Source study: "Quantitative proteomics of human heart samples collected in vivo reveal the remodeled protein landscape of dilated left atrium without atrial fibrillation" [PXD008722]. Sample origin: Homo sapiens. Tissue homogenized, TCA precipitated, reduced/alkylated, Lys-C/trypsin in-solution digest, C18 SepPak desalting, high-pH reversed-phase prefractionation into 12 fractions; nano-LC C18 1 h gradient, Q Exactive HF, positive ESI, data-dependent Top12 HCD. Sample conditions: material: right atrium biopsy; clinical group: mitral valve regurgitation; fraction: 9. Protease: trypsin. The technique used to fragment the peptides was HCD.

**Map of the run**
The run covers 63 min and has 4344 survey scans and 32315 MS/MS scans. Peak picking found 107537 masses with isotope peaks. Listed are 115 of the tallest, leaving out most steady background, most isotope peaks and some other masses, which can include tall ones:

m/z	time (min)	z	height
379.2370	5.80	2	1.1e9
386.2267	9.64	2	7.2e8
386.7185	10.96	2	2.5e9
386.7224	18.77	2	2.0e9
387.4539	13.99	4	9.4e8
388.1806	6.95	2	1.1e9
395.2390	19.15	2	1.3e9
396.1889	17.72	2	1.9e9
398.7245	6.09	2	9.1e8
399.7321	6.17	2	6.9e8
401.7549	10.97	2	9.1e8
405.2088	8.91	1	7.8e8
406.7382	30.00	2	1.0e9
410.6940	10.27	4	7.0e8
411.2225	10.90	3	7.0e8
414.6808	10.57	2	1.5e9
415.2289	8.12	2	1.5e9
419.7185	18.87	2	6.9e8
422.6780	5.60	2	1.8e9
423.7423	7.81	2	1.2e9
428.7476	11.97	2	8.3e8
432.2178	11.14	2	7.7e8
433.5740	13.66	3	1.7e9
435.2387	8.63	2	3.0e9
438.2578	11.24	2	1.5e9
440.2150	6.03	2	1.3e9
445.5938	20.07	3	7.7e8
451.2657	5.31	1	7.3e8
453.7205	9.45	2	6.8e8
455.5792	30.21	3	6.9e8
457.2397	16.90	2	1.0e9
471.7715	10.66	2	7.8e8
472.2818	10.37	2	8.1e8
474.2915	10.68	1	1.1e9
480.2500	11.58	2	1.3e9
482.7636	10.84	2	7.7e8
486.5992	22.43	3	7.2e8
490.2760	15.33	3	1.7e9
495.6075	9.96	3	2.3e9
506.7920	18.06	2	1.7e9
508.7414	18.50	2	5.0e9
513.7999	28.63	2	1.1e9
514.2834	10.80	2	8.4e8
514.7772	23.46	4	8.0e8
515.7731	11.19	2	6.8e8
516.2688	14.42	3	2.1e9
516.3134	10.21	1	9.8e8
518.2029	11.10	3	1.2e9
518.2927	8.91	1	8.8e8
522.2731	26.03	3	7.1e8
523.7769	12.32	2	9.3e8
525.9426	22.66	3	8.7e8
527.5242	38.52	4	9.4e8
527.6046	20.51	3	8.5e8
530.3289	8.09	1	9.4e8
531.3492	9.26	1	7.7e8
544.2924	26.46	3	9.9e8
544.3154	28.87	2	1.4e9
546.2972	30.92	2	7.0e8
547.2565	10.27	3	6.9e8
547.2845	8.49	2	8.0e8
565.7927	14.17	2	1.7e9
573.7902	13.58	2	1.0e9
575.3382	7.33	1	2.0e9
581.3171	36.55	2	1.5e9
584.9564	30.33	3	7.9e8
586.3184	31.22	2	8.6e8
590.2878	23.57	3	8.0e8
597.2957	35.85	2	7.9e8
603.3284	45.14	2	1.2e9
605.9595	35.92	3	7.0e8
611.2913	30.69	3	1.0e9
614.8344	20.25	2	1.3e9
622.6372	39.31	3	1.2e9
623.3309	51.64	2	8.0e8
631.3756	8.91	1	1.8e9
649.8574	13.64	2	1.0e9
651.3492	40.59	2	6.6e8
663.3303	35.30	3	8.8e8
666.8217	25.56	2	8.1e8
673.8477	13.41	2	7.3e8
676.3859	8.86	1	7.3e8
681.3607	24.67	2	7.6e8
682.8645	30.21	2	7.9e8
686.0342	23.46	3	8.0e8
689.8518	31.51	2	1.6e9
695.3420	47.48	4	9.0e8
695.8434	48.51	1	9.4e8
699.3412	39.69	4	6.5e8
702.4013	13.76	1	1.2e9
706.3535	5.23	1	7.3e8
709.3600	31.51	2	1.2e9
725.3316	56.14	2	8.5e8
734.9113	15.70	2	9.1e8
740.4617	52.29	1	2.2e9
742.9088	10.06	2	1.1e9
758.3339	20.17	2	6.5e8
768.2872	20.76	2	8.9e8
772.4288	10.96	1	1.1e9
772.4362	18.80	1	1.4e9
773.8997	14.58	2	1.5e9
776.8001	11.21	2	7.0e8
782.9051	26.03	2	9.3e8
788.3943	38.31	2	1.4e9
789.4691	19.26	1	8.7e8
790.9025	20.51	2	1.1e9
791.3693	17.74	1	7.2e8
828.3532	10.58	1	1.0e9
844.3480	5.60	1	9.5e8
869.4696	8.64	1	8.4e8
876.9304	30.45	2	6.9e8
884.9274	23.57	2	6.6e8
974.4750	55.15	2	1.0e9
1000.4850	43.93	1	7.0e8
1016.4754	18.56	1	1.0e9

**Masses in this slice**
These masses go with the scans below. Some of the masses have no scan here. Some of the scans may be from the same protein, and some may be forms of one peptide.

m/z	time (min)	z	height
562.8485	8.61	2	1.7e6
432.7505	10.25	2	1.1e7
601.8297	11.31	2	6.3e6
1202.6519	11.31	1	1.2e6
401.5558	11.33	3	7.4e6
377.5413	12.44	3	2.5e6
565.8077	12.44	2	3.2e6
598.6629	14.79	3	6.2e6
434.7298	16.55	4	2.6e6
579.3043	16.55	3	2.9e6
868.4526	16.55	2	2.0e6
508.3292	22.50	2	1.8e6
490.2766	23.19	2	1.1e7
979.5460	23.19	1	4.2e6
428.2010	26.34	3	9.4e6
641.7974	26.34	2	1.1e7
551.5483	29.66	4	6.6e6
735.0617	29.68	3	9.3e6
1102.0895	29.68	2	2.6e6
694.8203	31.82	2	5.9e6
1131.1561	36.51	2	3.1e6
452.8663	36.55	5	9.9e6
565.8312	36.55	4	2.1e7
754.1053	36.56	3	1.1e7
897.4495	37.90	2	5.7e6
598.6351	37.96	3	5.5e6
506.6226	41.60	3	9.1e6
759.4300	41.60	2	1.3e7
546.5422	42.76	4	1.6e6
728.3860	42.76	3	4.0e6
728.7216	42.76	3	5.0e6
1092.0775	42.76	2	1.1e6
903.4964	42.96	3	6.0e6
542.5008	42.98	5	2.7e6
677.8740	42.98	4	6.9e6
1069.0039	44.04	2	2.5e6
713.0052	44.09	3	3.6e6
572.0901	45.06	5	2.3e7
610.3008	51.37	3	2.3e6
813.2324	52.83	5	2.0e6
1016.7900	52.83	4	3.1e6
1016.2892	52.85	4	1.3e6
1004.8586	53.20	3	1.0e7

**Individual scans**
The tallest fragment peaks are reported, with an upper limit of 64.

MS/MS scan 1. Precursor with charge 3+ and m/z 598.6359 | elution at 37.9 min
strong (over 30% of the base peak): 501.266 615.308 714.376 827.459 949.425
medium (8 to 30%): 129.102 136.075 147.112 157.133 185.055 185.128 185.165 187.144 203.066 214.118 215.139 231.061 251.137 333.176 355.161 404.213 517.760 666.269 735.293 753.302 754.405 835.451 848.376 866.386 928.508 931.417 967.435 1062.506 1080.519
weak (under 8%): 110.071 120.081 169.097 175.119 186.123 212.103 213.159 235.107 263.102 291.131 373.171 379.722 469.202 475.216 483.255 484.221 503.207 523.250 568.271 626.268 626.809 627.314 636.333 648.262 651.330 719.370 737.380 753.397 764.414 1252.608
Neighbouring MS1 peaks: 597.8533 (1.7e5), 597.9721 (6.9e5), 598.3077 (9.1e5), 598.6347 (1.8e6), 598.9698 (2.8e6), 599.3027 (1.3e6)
Fragment matches:
- 147.11: y1
- 333.18: y3
- 404.21: y4
- 501.27: y5
- 251.14: y5++
- 615.31: y6
- 714.38: y7
- 827.46: y8
- 928.51: y9
- 231.06: b2
- 503.21: b5
- 666.27: b6
- 753.30: b7
- 866.39: b8
- 967.44: b9
- 484.22: b9++
- 1080.52: b10
- 129.10: y1-H2O
- 483.26: y5-H2O
- 648.26: b6-H2O
- 735.29: b7-H2O
- 848.38: b8-H2O
- 949.43: b9-H2O
- 475.22: b9-H2O++
- 1062.51: b10-H2O
- 203.07: a2
- 169.10: internal-PA
- 185.17: internal-LV-CO
- 186.12: internal-GK
- 187.14: internal-LT-CO
- 212.10: internal-NP
- 213.16: internal-LV
- 214.12: internal-VN
- 215.14: internal-LT
- 355.16: internal-PAGE
- 136.08: immonium Y
Peptide matches:
  DDSGKYSLTLVNPAGEK (almost certain)

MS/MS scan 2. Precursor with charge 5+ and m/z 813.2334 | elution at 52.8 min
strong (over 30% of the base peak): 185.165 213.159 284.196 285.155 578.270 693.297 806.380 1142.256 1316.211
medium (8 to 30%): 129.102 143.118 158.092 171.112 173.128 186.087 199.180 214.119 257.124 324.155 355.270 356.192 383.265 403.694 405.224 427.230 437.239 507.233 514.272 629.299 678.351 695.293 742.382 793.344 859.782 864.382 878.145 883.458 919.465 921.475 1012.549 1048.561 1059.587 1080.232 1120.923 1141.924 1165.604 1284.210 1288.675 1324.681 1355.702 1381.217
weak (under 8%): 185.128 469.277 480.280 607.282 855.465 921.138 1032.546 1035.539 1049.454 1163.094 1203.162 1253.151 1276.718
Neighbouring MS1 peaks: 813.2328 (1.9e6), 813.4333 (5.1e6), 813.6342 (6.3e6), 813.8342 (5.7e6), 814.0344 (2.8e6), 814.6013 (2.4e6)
Fragment matches:
- 507.23: y4
- 578.27: y5
- 693.30: y6
- 806.38: y7
- 403.69: y7++
- 919.47: y8
- 1032.55: y9
- 1355.70: y12
- 678.35: y12++
- 1048.56: y18++
- 1203.16: y21++
- 1316.21: y23++
- 1012.55: y27+++
- 1141.92: y31+++
- 1165.60: y32+++
- 213.16: b2
- 284.20: b3
- 383.27: b4
- 158.09: y1-NH3
- 514.27: y5-CH4SO
- 629.30: y6-CH4SO
- 742.38: y7-CH4SO
- 855.47: y8-CH4SO
- 1284.21: y23-CH4SO++
- 480.28: b5-NH3
- 185.17: a2
- 355.27: a4
- 143.12: internal-AV-CO
- 171.11: internal-AV
- 185.13: internal-LA
- 186.09: internal-NA
- 214.12: internal-VN
- 257.12: internal-NAA
- 285.16: internal-AVN
- 324.16: internal-PEP
- 356.19: internal-AVNA
- 405.22: internal-PAHV
- 437.24: internal-LEPP
- 1142.26: y31+++ isotope
Peptide matches:
  VLAVNAAGESDPAHVPEPVLVKDRLEPPELILDANM[Oxidation]AR (highly likely)

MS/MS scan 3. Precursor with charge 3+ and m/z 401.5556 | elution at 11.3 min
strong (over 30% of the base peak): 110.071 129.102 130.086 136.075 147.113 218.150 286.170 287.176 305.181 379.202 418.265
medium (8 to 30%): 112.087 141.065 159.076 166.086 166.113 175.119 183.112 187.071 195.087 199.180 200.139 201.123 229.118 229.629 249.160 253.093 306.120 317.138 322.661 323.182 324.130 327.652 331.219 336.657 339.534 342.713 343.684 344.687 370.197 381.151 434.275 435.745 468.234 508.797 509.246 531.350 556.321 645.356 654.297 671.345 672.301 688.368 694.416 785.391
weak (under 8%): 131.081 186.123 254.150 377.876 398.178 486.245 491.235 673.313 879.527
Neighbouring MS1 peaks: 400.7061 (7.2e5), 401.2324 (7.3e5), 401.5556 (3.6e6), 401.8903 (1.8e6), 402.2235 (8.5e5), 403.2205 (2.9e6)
Fragment matches:
- 147.11: y1
- 218.15: y2
- 305.18: y3
- 418.27: y4
- 531.35: y5
- 694.42: y6
- 879.53: y8
- 508.80: y9++
- 339.53: y9+++
- 377.88: y10+++
- 187.07: b2
- 324.13: b3
- 381.15: b4
- 509.25: b5
- 336.66: b6++
- 785.39: b7
- 129.10: y1-H2O
- 130.09: y1-NH3
- 200.14: y2-H2O
- 201.12: y2-NH3
- 306.12: b3-H2O
- 491.24: b5-H2O
- 654.30: b6-H2O
- 327.65: b6-H2O++
- 159.08: a2
- 186.12: internal-GK
- 195.09: internal-HG
- 253.09: internal-DH
- 323.18: internal-HGK
- 486.25: internal-HGKY
- 110.07: immonium H
- 136.08: immonium Y
Peptide matches:
  ADHGKYIISAK (almost certain)

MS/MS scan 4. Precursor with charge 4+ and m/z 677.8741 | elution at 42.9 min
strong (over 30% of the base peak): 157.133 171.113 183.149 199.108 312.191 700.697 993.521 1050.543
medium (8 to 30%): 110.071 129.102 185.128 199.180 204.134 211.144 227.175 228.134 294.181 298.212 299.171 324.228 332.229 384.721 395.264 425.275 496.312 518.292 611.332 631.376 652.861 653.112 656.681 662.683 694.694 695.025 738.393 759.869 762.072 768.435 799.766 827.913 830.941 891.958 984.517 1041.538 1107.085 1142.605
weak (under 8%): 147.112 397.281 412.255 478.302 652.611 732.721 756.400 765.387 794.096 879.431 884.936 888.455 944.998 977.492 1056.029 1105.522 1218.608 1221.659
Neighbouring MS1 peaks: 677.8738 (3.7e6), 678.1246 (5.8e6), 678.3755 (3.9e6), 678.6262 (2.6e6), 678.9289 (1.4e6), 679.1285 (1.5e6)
Fragment matches:
- 147.11: y1
- 204.13: y2
- 332.23: y3
- 518.29: y5
- 631.38: y6
- 768.44: y7
- 384.72: y7++
- 1221.66: y11
- 611.33: y11++
- 830.94: y15++
- 888.46: y16++
- 945.00: y17++
- 993.52: y18++
- 662.68: y18+++
- 1050.54: y19++
- 700.70: y19+++
- 1107.09: y20++
- 738.39: y20+++
- 1142.61: y21++
- 762.07: y21+++
- 799.77: y22+++
- 652.61: y24++++
- 199.11: b2
- 312.19: b3
- 425.28: b4
- 496.31: b5
- 129.10: y1-H2O
- 984.52: y18-H2O++
- 1041.54: y19-H2O++
- 294.18: b3-H2O
- 478.30: b5-H2O
- 171.11: a2
- 397.28: a4
- 157.13: internal-LA-CO
- 183.15: internal-PI-CO
- 185.13: internal-LA
- 199.18: internal-IL-CO
- 211.14: internal-PI
- 227.18: internal-IL
- 228.13: internal-IN
- 298.21: internal-ILA
- 299.17: internal-AIN
- 324.23: internal-PIL
- 395.26: internal-PILA
- 412.26: internal-LAIN
- 110.07: immonium H
- 652.86: y24++++ isotope
- 653.11: y24++++ 2nd isotope
Peptide matches:
  TPILAINPIDRPGEPENLHIADKGK (almost certain)

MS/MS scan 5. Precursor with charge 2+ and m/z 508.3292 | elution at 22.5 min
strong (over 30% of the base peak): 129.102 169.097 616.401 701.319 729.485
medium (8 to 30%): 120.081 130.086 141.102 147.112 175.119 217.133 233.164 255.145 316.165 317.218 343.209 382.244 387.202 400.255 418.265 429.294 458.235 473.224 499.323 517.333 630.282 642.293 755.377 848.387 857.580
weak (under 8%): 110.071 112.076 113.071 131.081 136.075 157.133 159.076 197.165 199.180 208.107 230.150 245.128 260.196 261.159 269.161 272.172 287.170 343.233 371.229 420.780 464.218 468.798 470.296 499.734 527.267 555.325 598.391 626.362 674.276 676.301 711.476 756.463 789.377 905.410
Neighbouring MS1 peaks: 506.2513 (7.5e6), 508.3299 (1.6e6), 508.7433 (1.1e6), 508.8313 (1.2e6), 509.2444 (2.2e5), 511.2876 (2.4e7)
Fragment matches:
- 147.11: y1
- 260.20: y2
- 317.22: y3
- 418.27: y4
- 517.33: y5
- 616.40: y6
- 729.49: y7
- 857.58: y8
- 429.29: y8++
- 159.08: b2
- 287.17: b3
- 400.26: b4
- 499.32: b5
- 598.39: b6
- 756.46: b8
- 129.10: y1-H2O
- 130.09: y1-NH3
- 711.48: y7-H2O
- 420.78: y8-NH3++
- 269.16: b3-H2O
- 382.24: b4-H2O
- 131.08: a2
- 343.23: internal-TKL
- 371.23: internal-VTGL
Peptide matches:
  GTKLVVTGLK (almost certain)

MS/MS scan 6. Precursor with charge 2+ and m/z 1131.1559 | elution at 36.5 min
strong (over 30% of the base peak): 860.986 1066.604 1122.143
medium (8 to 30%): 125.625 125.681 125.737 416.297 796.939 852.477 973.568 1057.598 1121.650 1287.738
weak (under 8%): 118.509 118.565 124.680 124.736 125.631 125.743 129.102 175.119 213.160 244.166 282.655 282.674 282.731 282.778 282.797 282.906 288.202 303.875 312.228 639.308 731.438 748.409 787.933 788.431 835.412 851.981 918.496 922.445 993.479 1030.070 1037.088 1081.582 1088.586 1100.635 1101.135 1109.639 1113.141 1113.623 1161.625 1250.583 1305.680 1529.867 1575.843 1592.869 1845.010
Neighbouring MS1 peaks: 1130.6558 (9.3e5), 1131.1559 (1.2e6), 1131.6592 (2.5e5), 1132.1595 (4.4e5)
Fragment matches:
- 416.30: y3
- 731.44: y6
- 973.57: y8
- 1088.59: y9
- 748.41: y13++
- 1592.87: y14
- 796.94: y14++
- 860.99: y15++
- 918.50: y16++
- 213.16: b2
- 312.23: b3
- 1287.74: b12
- 1529.87: b14
- 1845.01: b17
- 1057.60: b19++
- 129.10: y1-H2O
- 1575.84: y14-NH3
- 787.93: y14-H2O++
- 788.43: y14-NH3++
- 851.98: y15-H2O++
- 852.48: y15-NH3++
- 1121.65: prec-H2O++
- 1122.14: prec-NH3++
Peptide matches:
  VLVLDKPGPPRDLEVSEIRK at M+1 (almost certain)

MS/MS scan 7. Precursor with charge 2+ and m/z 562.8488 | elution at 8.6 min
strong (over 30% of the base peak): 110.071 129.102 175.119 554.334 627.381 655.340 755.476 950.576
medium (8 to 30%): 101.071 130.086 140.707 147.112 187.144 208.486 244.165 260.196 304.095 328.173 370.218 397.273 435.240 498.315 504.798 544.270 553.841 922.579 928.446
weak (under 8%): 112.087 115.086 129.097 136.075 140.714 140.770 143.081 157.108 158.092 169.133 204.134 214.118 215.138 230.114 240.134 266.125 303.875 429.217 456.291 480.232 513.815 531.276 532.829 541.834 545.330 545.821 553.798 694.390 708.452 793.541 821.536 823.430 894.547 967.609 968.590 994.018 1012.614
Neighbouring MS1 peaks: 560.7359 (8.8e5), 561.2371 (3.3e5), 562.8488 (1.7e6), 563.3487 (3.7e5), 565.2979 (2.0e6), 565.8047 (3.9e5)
Fragment matches:
- 175.12: y1
- 627.38: y5
- 755.48: y6
- 456.29: y7++
- 214.12: b2
- 370.22: b3
- 498.32: b4
- 708.45: b6
- 821.54: b7
- 950.58: b8
- 157.11: y1-H2O
- 158.09: y1-NH3
- 894.55: y7-NH3
- 504.80: y8-NH3++
- 793.54: a7
- 922.58: a8
- 553.84: prec-H2O++
- 554.33: prec-NH3++
- 112.09: immonium R-NH3
Peptide matches:
  VNRKPIIER (almost certain)

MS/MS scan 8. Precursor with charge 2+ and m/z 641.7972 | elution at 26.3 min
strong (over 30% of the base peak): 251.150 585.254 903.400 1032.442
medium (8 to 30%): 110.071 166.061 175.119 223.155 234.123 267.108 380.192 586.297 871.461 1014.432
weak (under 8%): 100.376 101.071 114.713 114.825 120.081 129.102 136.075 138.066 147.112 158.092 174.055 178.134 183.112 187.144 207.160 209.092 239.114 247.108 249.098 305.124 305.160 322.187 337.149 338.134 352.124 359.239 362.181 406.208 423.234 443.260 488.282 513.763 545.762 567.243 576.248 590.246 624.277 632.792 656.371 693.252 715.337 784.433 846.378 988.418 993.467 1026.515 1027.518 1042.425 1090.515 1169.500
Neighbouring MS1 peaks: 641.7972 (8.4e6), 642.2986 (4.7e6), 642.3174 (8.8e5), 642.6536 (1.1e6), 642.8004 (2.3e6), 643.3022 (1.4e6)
Fragment matches:
- 175.12: y1
- 322.19: y2
- 423.23: y3
- 586.30: y4
- 715.34: y5
- 846.38: y6
- 903.40: y7
- 1032.44: y8
- 1169.50: y9
- 585.25: y9++
- 251.15: b2
- 380.19: b3
- 158.09: y1-NH3
- 305.16: y2-NH3
- 406.21: y3-NH3
- 1014.43: y8-H2O
- 576.25: y9-H2O++
- 362.18: b3-H2O
- 223.16: a2
- 632.79: prec-H2O++
- 239.11: internal-HE-CO
- 249.10: internal-HE-H2O
- 267.11: internal-HE
- 110.07: immonium H
- 120.08: immonium F
- 136.08: immonium Y
Peptide matches:
  LHEGMEYTFR (almost certain)

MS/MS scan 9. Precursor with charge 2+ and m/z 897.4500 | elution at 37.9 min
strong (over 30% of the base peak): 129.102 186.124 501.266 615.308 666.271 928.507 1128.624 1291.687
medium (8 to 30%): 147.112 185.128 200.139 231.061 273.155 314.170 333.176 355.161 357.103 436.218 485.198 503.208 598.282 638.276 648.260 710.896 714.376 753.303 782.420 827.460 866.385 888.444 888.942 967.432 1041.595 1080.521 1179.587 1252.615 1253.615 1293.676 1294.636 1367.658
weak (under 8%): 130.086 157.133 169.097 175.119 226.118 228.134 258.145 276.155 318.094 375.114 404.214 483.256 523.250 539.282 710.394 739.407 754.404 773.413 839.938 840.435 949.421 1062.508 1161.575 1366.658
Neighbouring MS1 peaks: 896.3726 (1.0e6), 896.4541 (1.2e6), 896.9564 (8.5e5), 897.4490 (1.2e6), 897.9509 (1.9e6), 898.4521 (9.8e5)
Same neutral mass as scan 1, in a different charge state and at about the same time. Recurring here: scan 1's y1, y3, y4, y5, y6, y7, y8 and y9.
Fragment matches:
- 147.11: y1
- 276.16: y2
- 333.18: y3
- 404.21: y4
- 501.27: y5
- 615.31: y6
- 714.38: y7
- 827.46: y8
- 928.51: y9
- 1041.60: y10
- 1128.62: y11
- 1291.69: y12
- 710.39: y13++
- 782.42: y15++
- 839.94: y16++
- 231.06: b2
- 318.09: b3
- 375.11: b4
- 503.21: b5
- 666.27: b6
- 753.30: b7
- 866.39: b8
- 967.43: b9
- 1080.52: b10
- 1179.59: b11
- 129.10: y1-H2O
- 130.09: y1-NH3
- 258.15: y2-H2O
- 483.26: y5-H2O
- 598.28: y6-NH3
- 773.41: y15-H2O++
- 357.10: b4-H2O
- 485.20: b5-H2O
- 648.26: b6-H2O
- 949.42: b9-H2O
- 1062.51: b10-H2O
- 1161.58: b11-H2O
- 638.28: a6
- 888.44: prec-H2O++
- 888.94: prec-NH3++
- 169.10: internal-PA
- 186.12: internal-GK
- 226.12: internal-PAG
- 273.16: internal-SGK
- 355.16: internal-PAGE
- 436.22: internal-SGKY
- 710.90: y13++ isotope
- 840.44: y16++ isotope
Peptide matches:
  DDSGKYSLTLVNPAGEK (almost certain)

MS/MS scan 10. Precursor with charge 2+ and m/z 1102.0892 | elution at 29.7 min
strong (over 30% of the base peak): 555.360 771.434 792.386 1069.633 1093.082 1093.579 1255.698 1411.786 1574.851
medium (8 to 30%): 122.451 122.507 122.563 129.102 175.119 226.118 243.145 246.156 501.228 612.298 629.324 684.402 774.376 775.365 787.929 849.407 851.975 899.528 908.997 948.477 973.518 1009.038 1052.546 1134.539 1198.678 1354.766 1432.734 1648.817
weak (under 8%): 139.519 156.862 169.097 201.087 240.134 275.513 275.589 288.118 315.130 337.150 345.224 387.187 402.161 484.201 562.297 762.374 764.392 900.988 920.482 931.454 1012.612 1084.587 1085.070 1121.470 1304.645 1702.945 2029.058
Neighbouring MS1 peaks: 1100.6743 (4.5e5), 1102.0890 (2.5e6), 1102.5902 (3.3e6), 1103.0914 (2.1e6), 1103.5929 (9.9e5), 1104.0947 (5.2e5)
Fragment matches:
- 175.12: y1
- 246.16: y2
- 345.22: y3
- 555.36: y5
- 684.40: y6
- 771.43: y7
- 899.53: y8
- 1012.61: y9
- 1069.63: y10
- 1198.68: y11
- 1255.70: y12
- 1354.77: y13
- 1411.79: y14
- 1574.85: y15
- 787.93: y15++
- 1702.95: y16
- 851.98: y16++
- 909.00: y17++
- 973.52: y18++
- 1009.04: y19++
- 1052.55: y20++
- 387.19: b4
- 501.23: b5
- 629.32: b6
- 792.39: b7
- 849.41: b8
- 948.48: b9
- 1134.54: b11
- 1304.65: b13
- 1432.73: b14
- 1648.82: b16
- 2029.06: b20
- 169.10: b2-H2O
- 240.13: b3-H2O
- 484.20: b5-NH3
- 612.30: b6-NH3
- 774.38: b7-H2O
- 775.37: b7-NH3
- 931.45: b9-NH3
- 764.39: a7
- 920.48: a9
- 1093.08: prec-H2O++
- 1093.58: prec-NH3++
- 201.09: internal-AE
- 243.15: internal-NK
- 288.12: internal-SAE
- 315.13: internal-AEN
- 402.16: internal-SAEN
Peptide matches:
  VSAENKYGVGEGLKSEPIVAR (almost certain)

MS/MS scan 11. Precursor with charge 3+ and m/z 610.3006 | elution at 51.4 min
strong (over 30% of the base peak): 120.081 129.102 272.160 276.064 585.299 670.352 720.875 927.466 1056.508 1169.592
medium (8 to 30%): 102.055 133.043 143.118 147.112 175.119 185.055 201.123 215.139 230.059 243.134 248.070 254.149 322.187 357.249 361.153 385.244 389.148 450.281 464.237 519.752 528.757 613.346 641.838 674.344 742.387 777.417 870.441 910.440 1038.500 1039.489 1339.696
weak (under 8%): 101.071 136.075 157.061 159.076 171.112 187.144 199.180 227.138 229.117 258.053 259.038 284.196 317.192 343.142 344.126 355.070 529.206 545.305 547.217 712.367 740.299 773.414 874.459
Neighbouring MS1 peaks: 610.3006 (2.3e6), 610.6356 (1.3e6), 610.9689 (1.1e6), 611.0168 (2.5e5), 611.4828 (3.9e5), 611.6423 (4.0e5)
Fragment matches:
- 175.12: y1
- 322.19: y2
- 450.28: y3
- 613.35: y4
- 742.39: y5
- 870.44: y6
- 927.47: y7
- 464.24: y7++
- 1056.51: y8
- 528.76: y8++
- 1169.59: y9
- 585.30: y9++
- 641.84: y10++
- 1339.70: y11
- 670.35: y11++
- 720.88: y12++
- 777.42: y13++
- 276.06: b2
- 389.15: b3
- 547.22: b5
- 910.44: y7-NH3
- 1038.50: y8-H2O
- 1039.49: y8-NH3
- 519.75: y8-H2O++
- 712.37: y12-NH3++
- 258.05: b2-H2O
- 529.21: b5-H2O
- 133.04: a1
- 248.07: a2
- 361.15: a3
- 143.12: internal-GL-CO
- 159.08: internal-TG
- 171.11: internal-GL
- 187.14: internal-IT-CO
- 201.12: internal-DI-CO
- 215.14: internal-IT
- 229.12: internal-DI
- 243.13: internal-LE
- 254.15: internal-ITG-H2O
- 272.16: internal-ITG
- 284.20: internal-GLL
- 385.24: internal-ITGL
- 101.07: immonium Q
- 102.06: immonium E
- 120.08: immonium F
- 136.08: immonium Y
Peptide matches:
  C[Carbamidomethyl]DITGLLEGQEYKFR (almost certain)

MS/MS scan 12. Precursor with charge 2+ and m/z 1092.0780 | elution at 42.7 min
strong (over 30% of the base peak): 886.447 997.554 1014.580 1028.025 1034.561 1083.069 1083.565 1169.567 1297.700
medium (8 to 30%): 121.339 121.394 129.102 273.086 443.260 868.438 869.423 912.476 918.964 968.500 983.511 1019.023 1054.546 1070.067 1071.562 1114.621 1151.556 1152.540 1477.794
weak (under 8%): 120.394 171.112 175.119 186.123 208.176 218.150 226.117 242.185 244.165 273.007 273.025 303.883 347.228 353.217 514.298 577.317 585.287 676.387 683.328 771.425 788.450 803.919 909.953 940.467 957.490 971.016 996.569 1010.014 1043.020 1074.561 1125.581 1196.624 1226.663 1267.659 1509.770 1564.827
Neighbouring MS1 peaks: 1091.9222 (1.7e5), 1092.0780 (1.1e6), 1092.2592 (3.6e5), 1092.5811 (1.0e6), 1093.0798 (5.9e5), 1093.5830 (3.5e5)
Fragment matches:
- 347.23: y3
- 577.32: y5
- 676.39: y6
- 1014.58: y9
- 1226.66: y11
- 1297.70: y12
- 1509.77: y14
- 1034.56: y18++
- 771.43: b6
- 886.45: b7
- 957.49: b8
- 1054.55: b9
- 1169.57: b10
- 585.29: b10++
- 803.92: b14++
- 918.96: b16++
- 968.50: b17++
- 1019.02: b18++
- 129.10: y1-H2O
- 996.57: y9-H2O
- 997.55: y9-NH3
- 868.44: b7-H2O
- 869.42: b7-NH3
- 940.47: b8-NH3
- 1151.56: b10-H2O
- 1152.54: b10-NH3
- 909.95: b16-H2O++
- 1010.01: b18-H2O++
- 1083.07: prec-H2O++
- 1083.57: prec-NH3++
- 226.12: internal-QP
Peptide matches:
  DRFRVPDAPDQPIVTEVTK (almost certain)

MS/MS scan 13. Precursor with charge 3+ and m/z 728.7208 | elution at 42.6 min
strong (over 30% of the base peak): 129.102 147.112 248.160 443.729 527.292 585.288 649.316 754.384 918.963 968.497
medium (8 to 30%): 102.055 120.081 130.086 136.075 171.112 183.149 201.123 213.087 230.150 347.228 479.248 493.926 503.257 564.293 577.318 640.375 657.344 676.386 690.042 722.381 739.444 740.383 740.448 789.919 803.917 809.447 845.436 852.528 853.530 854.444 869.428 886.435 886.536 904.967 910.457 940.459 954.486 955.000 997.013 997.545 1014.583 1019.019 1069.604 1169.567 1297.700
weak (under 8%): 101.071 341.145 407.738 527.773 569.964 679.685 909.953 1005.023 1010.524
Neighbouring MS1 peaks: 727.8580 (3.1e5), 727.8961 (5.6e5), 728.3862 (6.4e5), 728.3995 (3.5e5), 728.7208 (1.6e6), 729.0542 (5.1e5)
Fragment matches:
- 147.11: y1
- 248.16: y2
- 347.23: y3
- 577.32: y5
- 676.39: y6
- 1014.58: y9
- 1297.70: y12
- 690.04: y18+++
- 443.73: b7++
- 479.25: b8++
- 527.77: b9++
- 1169.57: b10
- 585.29: b10++
- 649.32: b11++
- 754.38: b13++
- 803.92: b14++
- 854.44: b15++
- 918.96: b16++
- 968.50: b17++
- 1019.02: b18++
- 129.10: y1-H2O
- 130.09: y1-NH3
- 230.15: y2-H2O
- 997.55: y9-NH3
- 657.34: b5-NH3
- 869.43: b7-NH3
- 940.46: b8-NH3
- 845.44: b15-H2O++
- 909.95: b16-H2O++
- 910.46: b16-NH3++
- 722.38: prec-H2O+++
- 201.12: internal-VT
- 213.09: internal-PD
- 341.15: internal-PDQ
- 101.07: immonium Q
- 102.06: immonium E
- 120.08: immonium F
Peptide matches:
  DRFRVPDAPDQPIVTEVTK at M+1 (almost certain)

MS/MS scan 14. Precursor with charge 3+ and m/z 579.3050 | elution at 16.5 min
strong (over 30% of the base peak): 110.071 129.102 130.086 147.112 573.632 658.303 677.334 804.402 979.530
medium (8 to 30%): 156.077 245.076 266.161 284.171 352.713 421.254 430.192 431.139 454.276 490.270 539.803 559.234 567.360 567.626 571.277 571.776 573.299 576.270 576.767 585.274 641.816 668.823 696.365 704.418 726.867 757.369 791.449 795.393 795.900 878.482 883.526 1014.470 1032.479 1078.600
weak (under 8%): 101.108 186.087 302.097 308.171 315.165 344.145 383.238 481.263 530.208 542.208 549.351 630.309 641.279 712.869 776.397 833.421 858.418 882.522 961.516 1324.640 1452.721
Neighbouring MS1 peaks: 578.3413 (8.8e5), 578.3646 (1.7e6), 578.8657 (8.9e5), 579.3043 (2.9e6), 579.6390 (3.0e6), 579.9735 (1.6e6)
Fragment matches:
- 147.11: y1
- 284.17: y2
- 383.24: y3
- 454.28: y4
- 567.36: y5
- 704.42: y6
- 352.71: y6++
- 791.45: y7
- 878.48: y8
- 979.53: y9
- 490.27: y9++
- 1078.60: y10
- 539.80: y10++
- 804.40: y15++
- 315.17: b3
- 430.19: b4
- 559.23: b5
- 658.30: b6
- 757.37: b7
- 858.42: b8
- 1032.48: b10
- 585.27: b11++
- 641.82: b12++
- 677.33: b13++
- 1452.72: b14
- 726.87: b14++
- 795.39: b15++
- 129.10: y1-H2O
- 130.09: y1-NH3
- 266.16: y2-H2O
- 961.52: y9-H2O
- 481.26: y9-H2O++
- 542.21: b5-NH3
- 641.28: b6-NH3
- 1014.47: b10-H2O
- 576.27: b11-H2O++
- 668.82: b13-NH3++
- 101.11: a1
- 630.31: a6
- 573.30: prec-H2O+++
- 573.63: prec-NH3+++
- 245.08: internal-ED
- 302.10: internal-GED
- 308.17: internal-AVH
- 344.15: internal-DEV
- 421.25: internal-HLAV
- 431.14: internal-GEDE
- 110.07: immonium H
- 576.77: b11-H2O++ isotope
- 795.90: b15++ isotope
Peptide matches:
  KGEDEVVTSSHLAVHK (almost certain)

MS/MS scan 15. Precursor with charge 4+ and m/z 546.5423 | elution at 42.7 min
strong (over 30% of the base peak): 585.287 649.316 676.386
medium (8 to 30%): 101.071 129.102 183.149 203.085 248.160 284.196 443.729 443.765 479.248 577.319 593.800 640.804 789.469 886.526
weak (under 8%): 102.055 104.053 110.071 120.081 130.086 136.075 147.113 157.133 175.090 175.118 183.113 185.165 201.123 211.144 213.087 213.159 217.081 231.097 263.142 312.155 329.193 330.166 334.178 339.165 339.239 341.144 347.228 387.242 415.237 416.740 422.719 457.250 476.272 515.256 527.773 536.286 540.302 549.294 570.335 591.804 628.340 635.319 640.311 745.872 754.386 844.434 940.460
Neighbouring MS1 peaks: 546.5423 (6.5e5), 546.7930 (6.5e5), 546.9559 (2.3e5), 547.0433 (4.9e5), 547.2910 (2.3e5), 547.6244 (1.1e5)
Same neutral mass as scan 12, at another charge and at about the same time. Shared peaks include scan 12's b10++, y3, y5 and y6.
Fragment matches:
- 147.11: y1
- 248.16: y2
- 347.23: y3
- 476.27: y4
- 577.32: y5
- 676.39: y6
- 789.47: y7
- 886.53: y8
- 443.77: y8++
- 443.73: b7++
- 479.25: b8++
- 527.77: b9++
- 585.29: b10++
- 649.32: b11++
- 754.39: b13++
- 536.29: b14+++
- 129.10: y1-H2O
- 130.09: y1-NH3
- 940.46: b8-NH3
- 640.31: b11-H2O++
- 640.80: b11-NH3++
- 745.87: b13-NH3++
- 183.11: internal-VT-H2O
- 183.15: internal-PI-CO
- 185.17: internal-IV-CO
- 201.12: internal-VT
- 211.14: internal-PI
- 213.09: internal-PD
- 213.16: internal-IV
- 231.10: internal-TE
- 312.16: internal-VPD
- 330.17: internal-VTE
- 341.14: internal-PDQ
- 540.30: internal-PIVTE
- 101.07: immonium Q
- 102.06: immonium E
- 120.08: immonium F
Peptide matches:
  DRFRVPDAPDQPIVTEVTK (almost certain)

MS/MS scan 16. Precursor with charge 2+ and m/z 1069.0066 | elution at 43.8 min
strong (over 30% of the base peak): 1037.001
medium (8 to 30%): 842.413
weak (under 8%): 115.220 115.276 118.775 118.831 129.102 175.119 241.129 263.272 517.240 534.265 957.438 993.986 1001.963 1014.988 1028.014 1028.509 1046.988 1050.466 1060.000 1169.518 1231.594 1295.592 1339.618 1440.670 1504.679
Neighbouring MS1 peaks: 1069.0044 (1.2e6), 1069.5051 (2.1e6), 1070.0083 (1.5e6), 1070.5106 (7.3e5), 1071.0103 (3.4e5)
Fragment matches:
- 175.12: y1
- 842.41: y6
- 957.44: y7
- 1504.68: y12
- 534.27: b4
- 1295.59: b11
- 1169.52: y9-CH4SO
- 1339.62: y11-CH4SO
- 1440.67: y12-CH4SO
- 241.13: b2-NH3
- 517.24: b4-NH3
- 1231.59: b11-CH4SO
- 1037.00: prec-CH4SO++
- 1060.00: prec-H2O++
Peptide matches:
  TRFEVTGLM[Oxidation]EDTQYQFR (highly likely)

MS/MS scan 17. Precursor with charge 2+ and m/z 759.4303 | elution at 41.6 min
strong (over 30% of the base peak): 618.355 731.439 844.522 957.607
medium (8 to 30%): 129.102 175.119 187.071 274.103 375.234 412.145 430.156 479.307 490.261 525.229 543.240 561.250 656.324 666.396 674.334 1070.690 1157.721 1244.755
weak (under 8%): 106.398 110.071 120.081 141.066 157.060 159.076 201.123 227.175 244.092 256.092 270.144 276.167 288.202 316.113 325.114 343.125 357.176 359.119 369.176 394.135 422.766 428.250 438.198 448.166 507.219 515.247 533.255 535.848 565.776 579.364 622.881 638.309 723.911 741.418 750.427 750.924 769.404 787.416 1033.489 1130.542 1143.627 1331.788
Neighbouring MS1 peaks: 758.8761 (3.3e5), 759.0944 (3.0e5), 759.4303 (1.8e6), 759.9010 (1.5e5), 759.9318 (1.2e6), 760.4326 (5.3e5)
Fragment matches:
- 175.12: y1
- 276.17: y2
- 375.23: y3
- 490.26: y4
- 618.36: y5
- 731.44: y6
- 844.52: y7
- 422.77: y7++
- 957.61: y8
- 479.31: y8++
- 1070.69: y9
- 535.85: y9++
- 1157.72: y10
- 579.36: y10++
- 1244.76: y11
- 622.88: y11++
- 1331.79: y12
- 666.40: y12++
- 723.91: y13++
- 187.07: b2
- 274.10: b3
- 448.17: b5
- 561.25: b6
- 674.33: b7
- 787.42: b8
- 1143.63: b11
- 256.09: b3-H2O
- 343.13: b4-H2O
- 430.16: b5-H2O
- 543.24: b6-H2O
- 656.32: b7-H2O
- 769.40: b8-H2O
- 159.08: a2
- 533.26: a6
- 750.43: prec-H2O++
- 201.12: internal-SI
- 227.18: internal-IL
- 750.92: prec-H2O++ isotope
Peptide matches:
  ADSSSILIIKDVTR (almost certain)

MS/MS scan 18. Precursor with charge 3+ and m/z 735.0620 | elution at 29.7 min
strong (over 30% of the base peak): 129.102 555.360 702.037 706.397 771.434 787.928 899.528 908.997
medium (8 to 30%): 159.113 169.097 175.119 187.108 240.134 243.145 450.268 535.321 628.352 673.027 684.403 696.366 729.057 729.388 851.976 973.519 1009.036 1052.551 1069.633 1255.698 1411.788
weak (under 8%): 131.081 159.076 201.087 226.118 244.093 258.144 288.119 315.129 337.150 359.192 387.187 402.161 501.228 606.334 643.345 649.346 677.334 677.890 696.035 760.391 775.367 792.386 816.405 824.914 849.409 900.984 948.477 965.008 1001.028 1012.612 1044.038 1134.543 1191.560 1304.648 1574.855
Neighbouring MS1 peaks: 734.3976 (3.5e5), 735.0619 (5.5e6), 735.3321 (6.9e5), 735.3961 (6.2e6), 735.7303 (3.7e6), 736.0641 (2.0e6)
Same neutral mass as scan 10, in a different charge state and at about the same time. Recurring here: that scan's y14, y15, y15++, y16++, y17++, y18++, y19++ and y20++.
Fragment matches:
- 175.12: y1
- 555.36: y5
- 684.40: y6
- 771.43: y7
- 899.53: y8
- 450.27: y8++
- 1012.61: y9
- 1069.63: y10
- 535.32: y10++
- 1255.70: y12
- 628.35: y12++
- 677.89: y13++
- 1411.79: y14
- 706.40: y14++
- 1574.86: y15
- 787.93: y15++
- 851.98: y16++
- 909.00: y17++
- 973.52: y18++
- 649.35: y18+++
- 1009.04: y19++
- 673.03: y19+++
- 1052.55: y20++
- 702.04: y20+++
- 187.11: b2
- 258.14: b3
- 387.19: b4
- 501.23: b5
- 792.39: b7
- 849.41: b8
- 948.48: b9
- 1134.54: b11
- 1191.56: b12
- 1304.65: b13
- 760.39: b15++
- 824.91: b16++
- 965.01: y18-NH3++
- 1044.04: y20-NH3++
- 169.10: b2-H2O
- 240.13: b3-H2O
- 775.37: b7-NH3
- 816.41: b16-NH3++
- 159.11: a2
- 359.19: a4
- 729.06: prec-H2O+++
- 729.39: prec-NH3+++
- 131.08: internal-SA-CO
- 159.08: internal-SA
- 201.09: internal-AE
- 243.15: internal-NK
- 244.09: internal-EN
- 288.12: internal-SAE
- 315.13: internal-AEN
- 402.16: internal-SAEN
Peptide matches:
  VSAENKYGVGEGLKSEPIVAR (almost certain)

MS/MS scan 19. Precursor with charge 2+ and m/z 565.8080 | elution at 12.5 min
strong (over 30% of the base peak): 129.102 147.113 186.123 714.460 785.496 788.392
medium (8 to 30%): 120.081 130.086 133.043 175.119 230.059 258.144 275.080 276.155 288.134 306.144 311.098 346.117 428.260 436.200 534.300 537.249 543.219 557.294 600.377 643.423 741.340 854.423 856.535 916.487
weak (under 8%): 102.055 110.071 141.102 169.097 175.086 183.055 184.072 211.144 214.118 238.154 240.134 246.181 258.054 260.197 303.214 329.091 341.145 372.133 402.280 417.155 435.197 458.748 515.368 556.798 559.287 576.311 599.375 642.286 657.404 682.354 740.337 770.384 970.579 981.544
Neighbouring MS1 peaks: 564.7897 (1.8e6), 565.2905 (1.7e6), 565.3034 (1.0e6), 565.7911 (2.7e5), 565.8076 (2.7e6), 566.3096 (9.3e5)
Fragment matches:
- 147.11: y1
- 303.21: y2
- 402.28: y3
- 515.37: y4
- 643.42: y5
- 714.46: y6
- 785.50: y7
- 856.54: y8
- 970.58: y9
- 275.08: b2
- 346.12: b3
- 417.16: b4
- 129.10: y1-H2O
- 130.09: y1-NH3
- 258.05: b2-NH3
- 329.09: b3-NH3
- 133.04: a1
- 556.80: prec-H2O++
- 557.29: prec-NH3++
- 214.12: internal-AAA
Peptide matches:
  C[Carbamidomethyl]NAAAQLVRK (almost certain)

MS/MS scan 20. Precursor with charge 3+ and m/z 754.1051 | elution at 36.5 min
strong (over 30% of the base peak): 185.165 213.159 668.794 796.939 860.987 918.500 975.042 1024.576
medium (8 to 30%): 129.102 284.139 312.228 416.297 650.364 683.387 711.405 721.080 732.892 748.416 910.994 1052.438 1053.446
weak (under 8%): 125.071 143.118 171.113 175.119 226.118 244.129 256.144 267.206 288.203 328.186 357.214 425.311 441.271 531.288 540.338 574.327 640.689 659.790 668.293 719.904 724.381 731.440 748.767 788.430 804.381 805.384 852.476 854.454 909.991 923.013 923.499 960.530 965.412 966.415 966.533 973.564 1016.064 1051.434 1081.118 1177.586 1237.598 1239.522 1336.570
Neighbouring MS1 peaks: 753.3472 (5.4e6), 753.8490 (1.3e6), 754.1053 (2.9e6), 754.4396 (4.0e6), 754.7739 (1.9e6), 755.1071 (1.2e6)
Fragment matches:
- 416.30: y3
- 731.44: y6
- 973.56: y8
- 719.90: y12++
- 748.42: y13++
- 796.94: y14++
- 860.99: y15++
- 918.50: y16++
- 975.04: y17++
- 650.36: y17+++
- 1024.58: y18++
- 683.39: y18+++
- 1081.12: y19++
- 721.08: y19+++
- 213.16: b2
- 312.23: b3
- 425.31: b4
- 540.34: b5
- 923.01: b17++
- 129.10: y1-H2O
- 357.21: y6-H2O++
- 788.43: y14-NH3++
- 852.48: y15-NH3++
- 909.99: y16-NH3++
- 966.53: y17-NH3++
- 1016.06: y18-NH3++
- 185.17: a2
- 244.13: internal-DK
- 328.19: internal-VLD
- 441.27: internal-LVLD
Peptide matches:
  VLVLDKPGPPRDLEVSEIRK (almost certain)

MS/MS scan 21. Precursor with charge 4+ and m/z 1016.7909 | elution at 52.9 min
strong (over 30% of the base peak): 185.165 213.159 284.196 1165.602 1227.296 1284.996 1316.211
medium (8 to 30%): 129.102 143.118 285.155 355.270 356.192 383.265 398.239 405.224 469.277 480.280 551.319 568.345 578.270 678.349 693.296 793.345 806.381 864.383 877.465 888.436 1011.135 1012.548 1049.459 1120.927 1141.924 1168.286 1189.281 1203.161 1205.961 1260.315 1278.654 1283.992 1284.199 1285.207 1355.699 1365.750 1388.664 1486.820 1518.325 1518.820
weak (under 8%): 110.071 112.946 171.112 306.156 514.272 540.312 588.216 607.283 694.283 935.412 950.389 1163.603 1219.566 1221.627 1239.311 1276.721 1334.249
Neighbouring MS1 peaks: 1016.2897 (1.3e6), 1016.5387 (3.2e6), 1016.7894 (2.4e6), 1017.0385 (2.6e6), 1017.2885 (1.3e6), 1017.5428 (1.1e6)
Fragment matches:
- 578.27: y5
- 693.30: y6
- 806.38: y7
- 1355.70: y12
- 678.35: y12++
- 877.47: y15++
- 1203.16: y21++
- 1316.21: y23++
- 1365.75: y24++
- 1518.33: y27++
- 1012.55: y27+++
- 1141.92: y31+++
- 1165.60: y32+++
- 1189.28: y33+++
- 1227.30: y34+++
- 1260.32: y35+++
- 1283.99: y36+++
- 213.16: b2
- 284.20: b3
- 383.27: b4
- 568.35: b6
- 514.27: y5-CH4SO
- 480.28: b5-NH3
- 551.32: b6-NH3
- 185.17: a2
- 355.27: a4
- 143.12: internal-AV-CO
- 171.11: internal-AV
- 285.16: internal-AVN
- 306.16: internal-PAH
- 356.19: internal-AVNA
- 398.24: internal-LAVN
- 405.22: internal-PAHV
- 110.07: immonium H
- 1518.82: y27++ isotope
Peptide matches:
  VLAVNAAGESDPAHVPEPVLVKDRLEPPELILDANM[Oxidation]AR at M+2 (highly likely)

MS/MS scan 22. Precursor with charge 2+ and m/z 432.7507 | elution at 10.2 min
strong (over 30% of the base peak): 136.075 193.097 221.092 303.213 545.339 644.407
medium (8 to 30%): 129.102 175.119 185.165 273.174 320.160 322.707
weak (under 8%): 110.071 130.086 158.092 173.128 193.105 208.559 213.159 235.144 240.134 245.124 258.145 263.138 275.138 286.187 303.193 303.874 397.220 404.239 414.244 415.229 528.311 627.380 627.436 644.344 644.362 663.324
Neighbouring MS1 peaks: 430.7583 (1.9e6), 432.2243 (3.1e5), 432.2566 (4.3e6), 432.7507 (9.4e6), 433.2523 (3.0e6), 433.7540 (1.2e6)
Fragment matches:
- 175.12: y1
- 303.21: y2
- 545.34: y4
- 273.17: y4++
- 644.41: y5
- 322.71: y5++
- 404.24: y6++
- 221.09: b2
- 320.16: b3
- 158.09: y1-NH3
- 286.19: y2-NH3
- 414.24: y3-H2O
- 528.31: y4-NH3
- 627.38: y5-NH3
- 415.23: b4-H2O
- 193.10: a2
- 185.17: internal-VI-CO
- 213.16: internal-VI
- 235.14: internal-YV-CO
- 240.13: internal-EK-H2O
- 258.15: internal-EK
- 263.14: internal-YV
- 136.08: immonium Y
Peptide matches:
  GYVIEKR (about even)
  GYVLEKR (about even)
I/L variants: identical fragment masses.

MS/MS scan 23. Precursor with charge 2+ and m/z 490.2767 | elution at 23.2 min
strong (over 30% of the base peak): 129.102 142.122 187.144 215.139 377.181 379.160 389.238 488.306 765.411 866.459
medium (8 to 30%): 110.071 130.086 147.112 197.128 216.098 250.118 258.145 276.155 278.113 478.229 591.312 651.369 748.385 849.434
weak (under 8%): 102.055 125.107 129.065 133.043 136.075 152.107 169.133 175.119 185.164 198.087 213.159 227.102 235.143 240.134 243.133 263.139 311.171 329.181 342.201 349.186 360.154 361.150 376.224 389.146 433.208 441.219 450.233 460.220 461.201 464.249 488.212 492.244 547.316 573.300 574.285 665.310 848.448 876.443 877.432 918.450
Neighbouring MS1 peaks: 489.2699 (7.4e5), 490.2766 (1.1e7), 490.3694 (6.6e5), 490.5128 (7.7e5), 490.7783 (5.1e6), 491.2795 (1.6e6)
Fragment matches:
- 147.11: y1
- 276.16: y2
- 389.24: y3
- 488.31: y4
- 651.37: y5
- 765.41: y6
- 866.46: y7
- 215.14: b2
- 329.18: b3
- 492.24: b4
- 591.31: b5
- 129.10: y1-H2O
- 130.09: y1-NH3
- 258.15: y2-H2O
- 748.39: y6-NH3
- 848.45: y7-H2O
- 849.43: y7-NH3
- 197.13: b2-H2O
- 311.17: b3-H2O
- 573.30: b5-H2O
- 574.29: b5-NH3
- 187.14: a2
- 464.25: a4
- 185.16: internal-VI-CO
- 198.09: internal-TN-H2O
- 213.16: internal-VI
- 216.10: internal-TN
- 235.14: internal-YV-CO
- 243.13: internal-IE
- 250.12: internal-NY-CO
- 263.14: internal-YV
- 278.11: internal-NY
- 342.20: internal-VIE
- 361.15: internal-TNY-H2O
- 376.22: internal-YVI
- 377.18: internal-NYV
- 379.16: internal-TNY
- 478.23: internal-TNYV
- 102.06: immonium E
- 136.08: immonium Y
Peptide matches:
  ITNYVIEK (almost certain)

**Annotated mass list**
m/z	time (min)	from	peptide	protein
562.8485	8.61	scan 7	VNRKPIIER	TTN
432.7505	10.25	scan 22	GYVIEKR (I or L uncertain)	TTN
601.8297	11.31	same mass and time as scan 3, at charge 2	ADHGKYIISAK	TTN
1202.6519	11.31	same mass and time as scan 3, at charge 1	ADHGKYIISAK	TTN
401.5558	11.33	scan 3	ADHGKYIISAK	TTN
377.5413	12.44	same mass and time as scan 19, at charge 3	C[Carbamidomethyl]NAAAQLVRK	TTN
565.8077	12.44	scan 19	C[Carbamidomethyl]NAAAQLVRK	TTN
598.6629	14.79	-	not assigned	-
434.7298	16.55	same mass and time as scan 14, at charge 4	KGEDEVVTSSHLAVHK	TTN
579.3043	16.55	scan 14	KGEDEVVTSSHLAVHK	TTN
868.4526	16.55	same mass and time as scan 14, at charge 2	KGEDEVVTSSHLAVHK	TTN
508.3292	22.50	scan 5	GTKLVVTGLK	TTN
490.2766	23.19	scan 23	ITNYVIEK	TTN
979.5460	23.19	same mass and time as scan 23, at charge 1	ITNYVIEK	TTN
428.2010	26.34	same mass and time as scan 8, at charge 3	LHEGMEYTFR	TTN
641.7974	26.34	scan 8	LHEGMEYTFR	TTN
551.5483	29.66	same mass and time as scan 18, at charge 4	VSAENKYGVGEGLKSEPIVAR	TTN
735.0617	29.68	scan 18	VSAENKYGVGEGLKSEPIVAR	TTN
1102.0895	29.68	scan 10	VSAENKYGVGEGLKSEPIVAR	TTN
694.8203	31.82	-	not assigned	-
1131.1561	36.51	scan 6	VLVLDKPGPPRDLEVSEIRK at M+1	TTN
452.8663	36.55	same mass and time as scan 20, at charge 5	VLVLDKPGPPRDLEVSEIRK	TTN
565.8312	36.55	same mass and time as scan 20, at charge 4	VLVLDKPGPPRDLEVSEIRK	TTN
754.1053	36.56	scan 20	VLVLDKPGPPRDLEVSEIRK	TTN
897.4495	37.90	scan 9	DDSGKYSLTLVNPAGEK	TTN
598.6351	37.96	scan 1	DDSGKYSLTLVNPAGEK	TTN
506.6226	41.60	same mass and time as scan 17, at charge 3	ADSSSILIIKDVTR	TTN
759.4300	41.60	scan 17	ADSSSILIIKDVTR	TTN
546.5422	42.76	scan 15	DRFRVPDAPDQPIVTEVTK	TTN
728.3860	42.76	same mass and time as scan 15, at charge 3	DRFRVPDAPDQPIVTEVTK	TTN
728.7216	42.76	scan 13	DRFRVPDAPDQPIVTEVTK at M+1	TTN
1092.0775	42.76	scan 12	DRFRVPDAPDQPIVTEVTK	TTN
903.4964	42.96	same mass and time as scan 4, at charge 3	TPILAINPIDRPGEPENLHIADKGK	TTN
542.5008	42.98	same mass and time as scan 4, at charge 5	TPILAINPIDRPGEPENLHIADKGK	TTN
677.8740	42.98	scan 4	TPILAINPIDRPGEPENLHIADKGK	TTN
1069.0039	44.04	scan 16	TRFEVTGLM[Oxidation]EDTQYQFR	TTN
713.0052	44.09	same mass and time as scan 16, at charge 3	TRFEVTGLM[Oxidation]EDTQYQFR	TTN
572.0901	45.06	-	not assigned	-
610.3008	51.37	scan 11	C[Carbamidomethyl]DITGLLEGQEYKFR	TTN
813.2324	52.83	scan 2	VLAVNAAGESDPAHVPEPVLVKDRLEPPELILDANM[Oxidation]AR	TTN
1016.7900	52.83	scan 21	VLAVNAAGESDPAHVPEPVLVKDRLEPPELILDANM[Oxidation]AR at M+2	TTN
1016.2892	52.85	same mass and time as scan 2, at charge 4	VLAVNAAGESDPAHVPEPVLVKDRLEPPELILDANM[Oxidation]AR	TTN
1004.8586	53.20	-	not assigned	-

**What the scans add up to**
- Scans 1, 2, 3, 4, 5, 6, 7, 8, 9, 10, 11, 12, 13, 14, 15, 16, 17, 18, 19, 20, 21, 22 and 23: 17 peptides of Titin (TTN, Q8WZ42). These scans cover residues 16181-16195, 16872-16878, 17176-17183, 17404-17413, 17934-17952, 18116-18153, 18231-18250, 18901-18911, 19017-19041, 19478-19487, 19598-19614, 19861-19890, 20464-20472, 20574-20590 and 21067-21097 of its 34350 residues.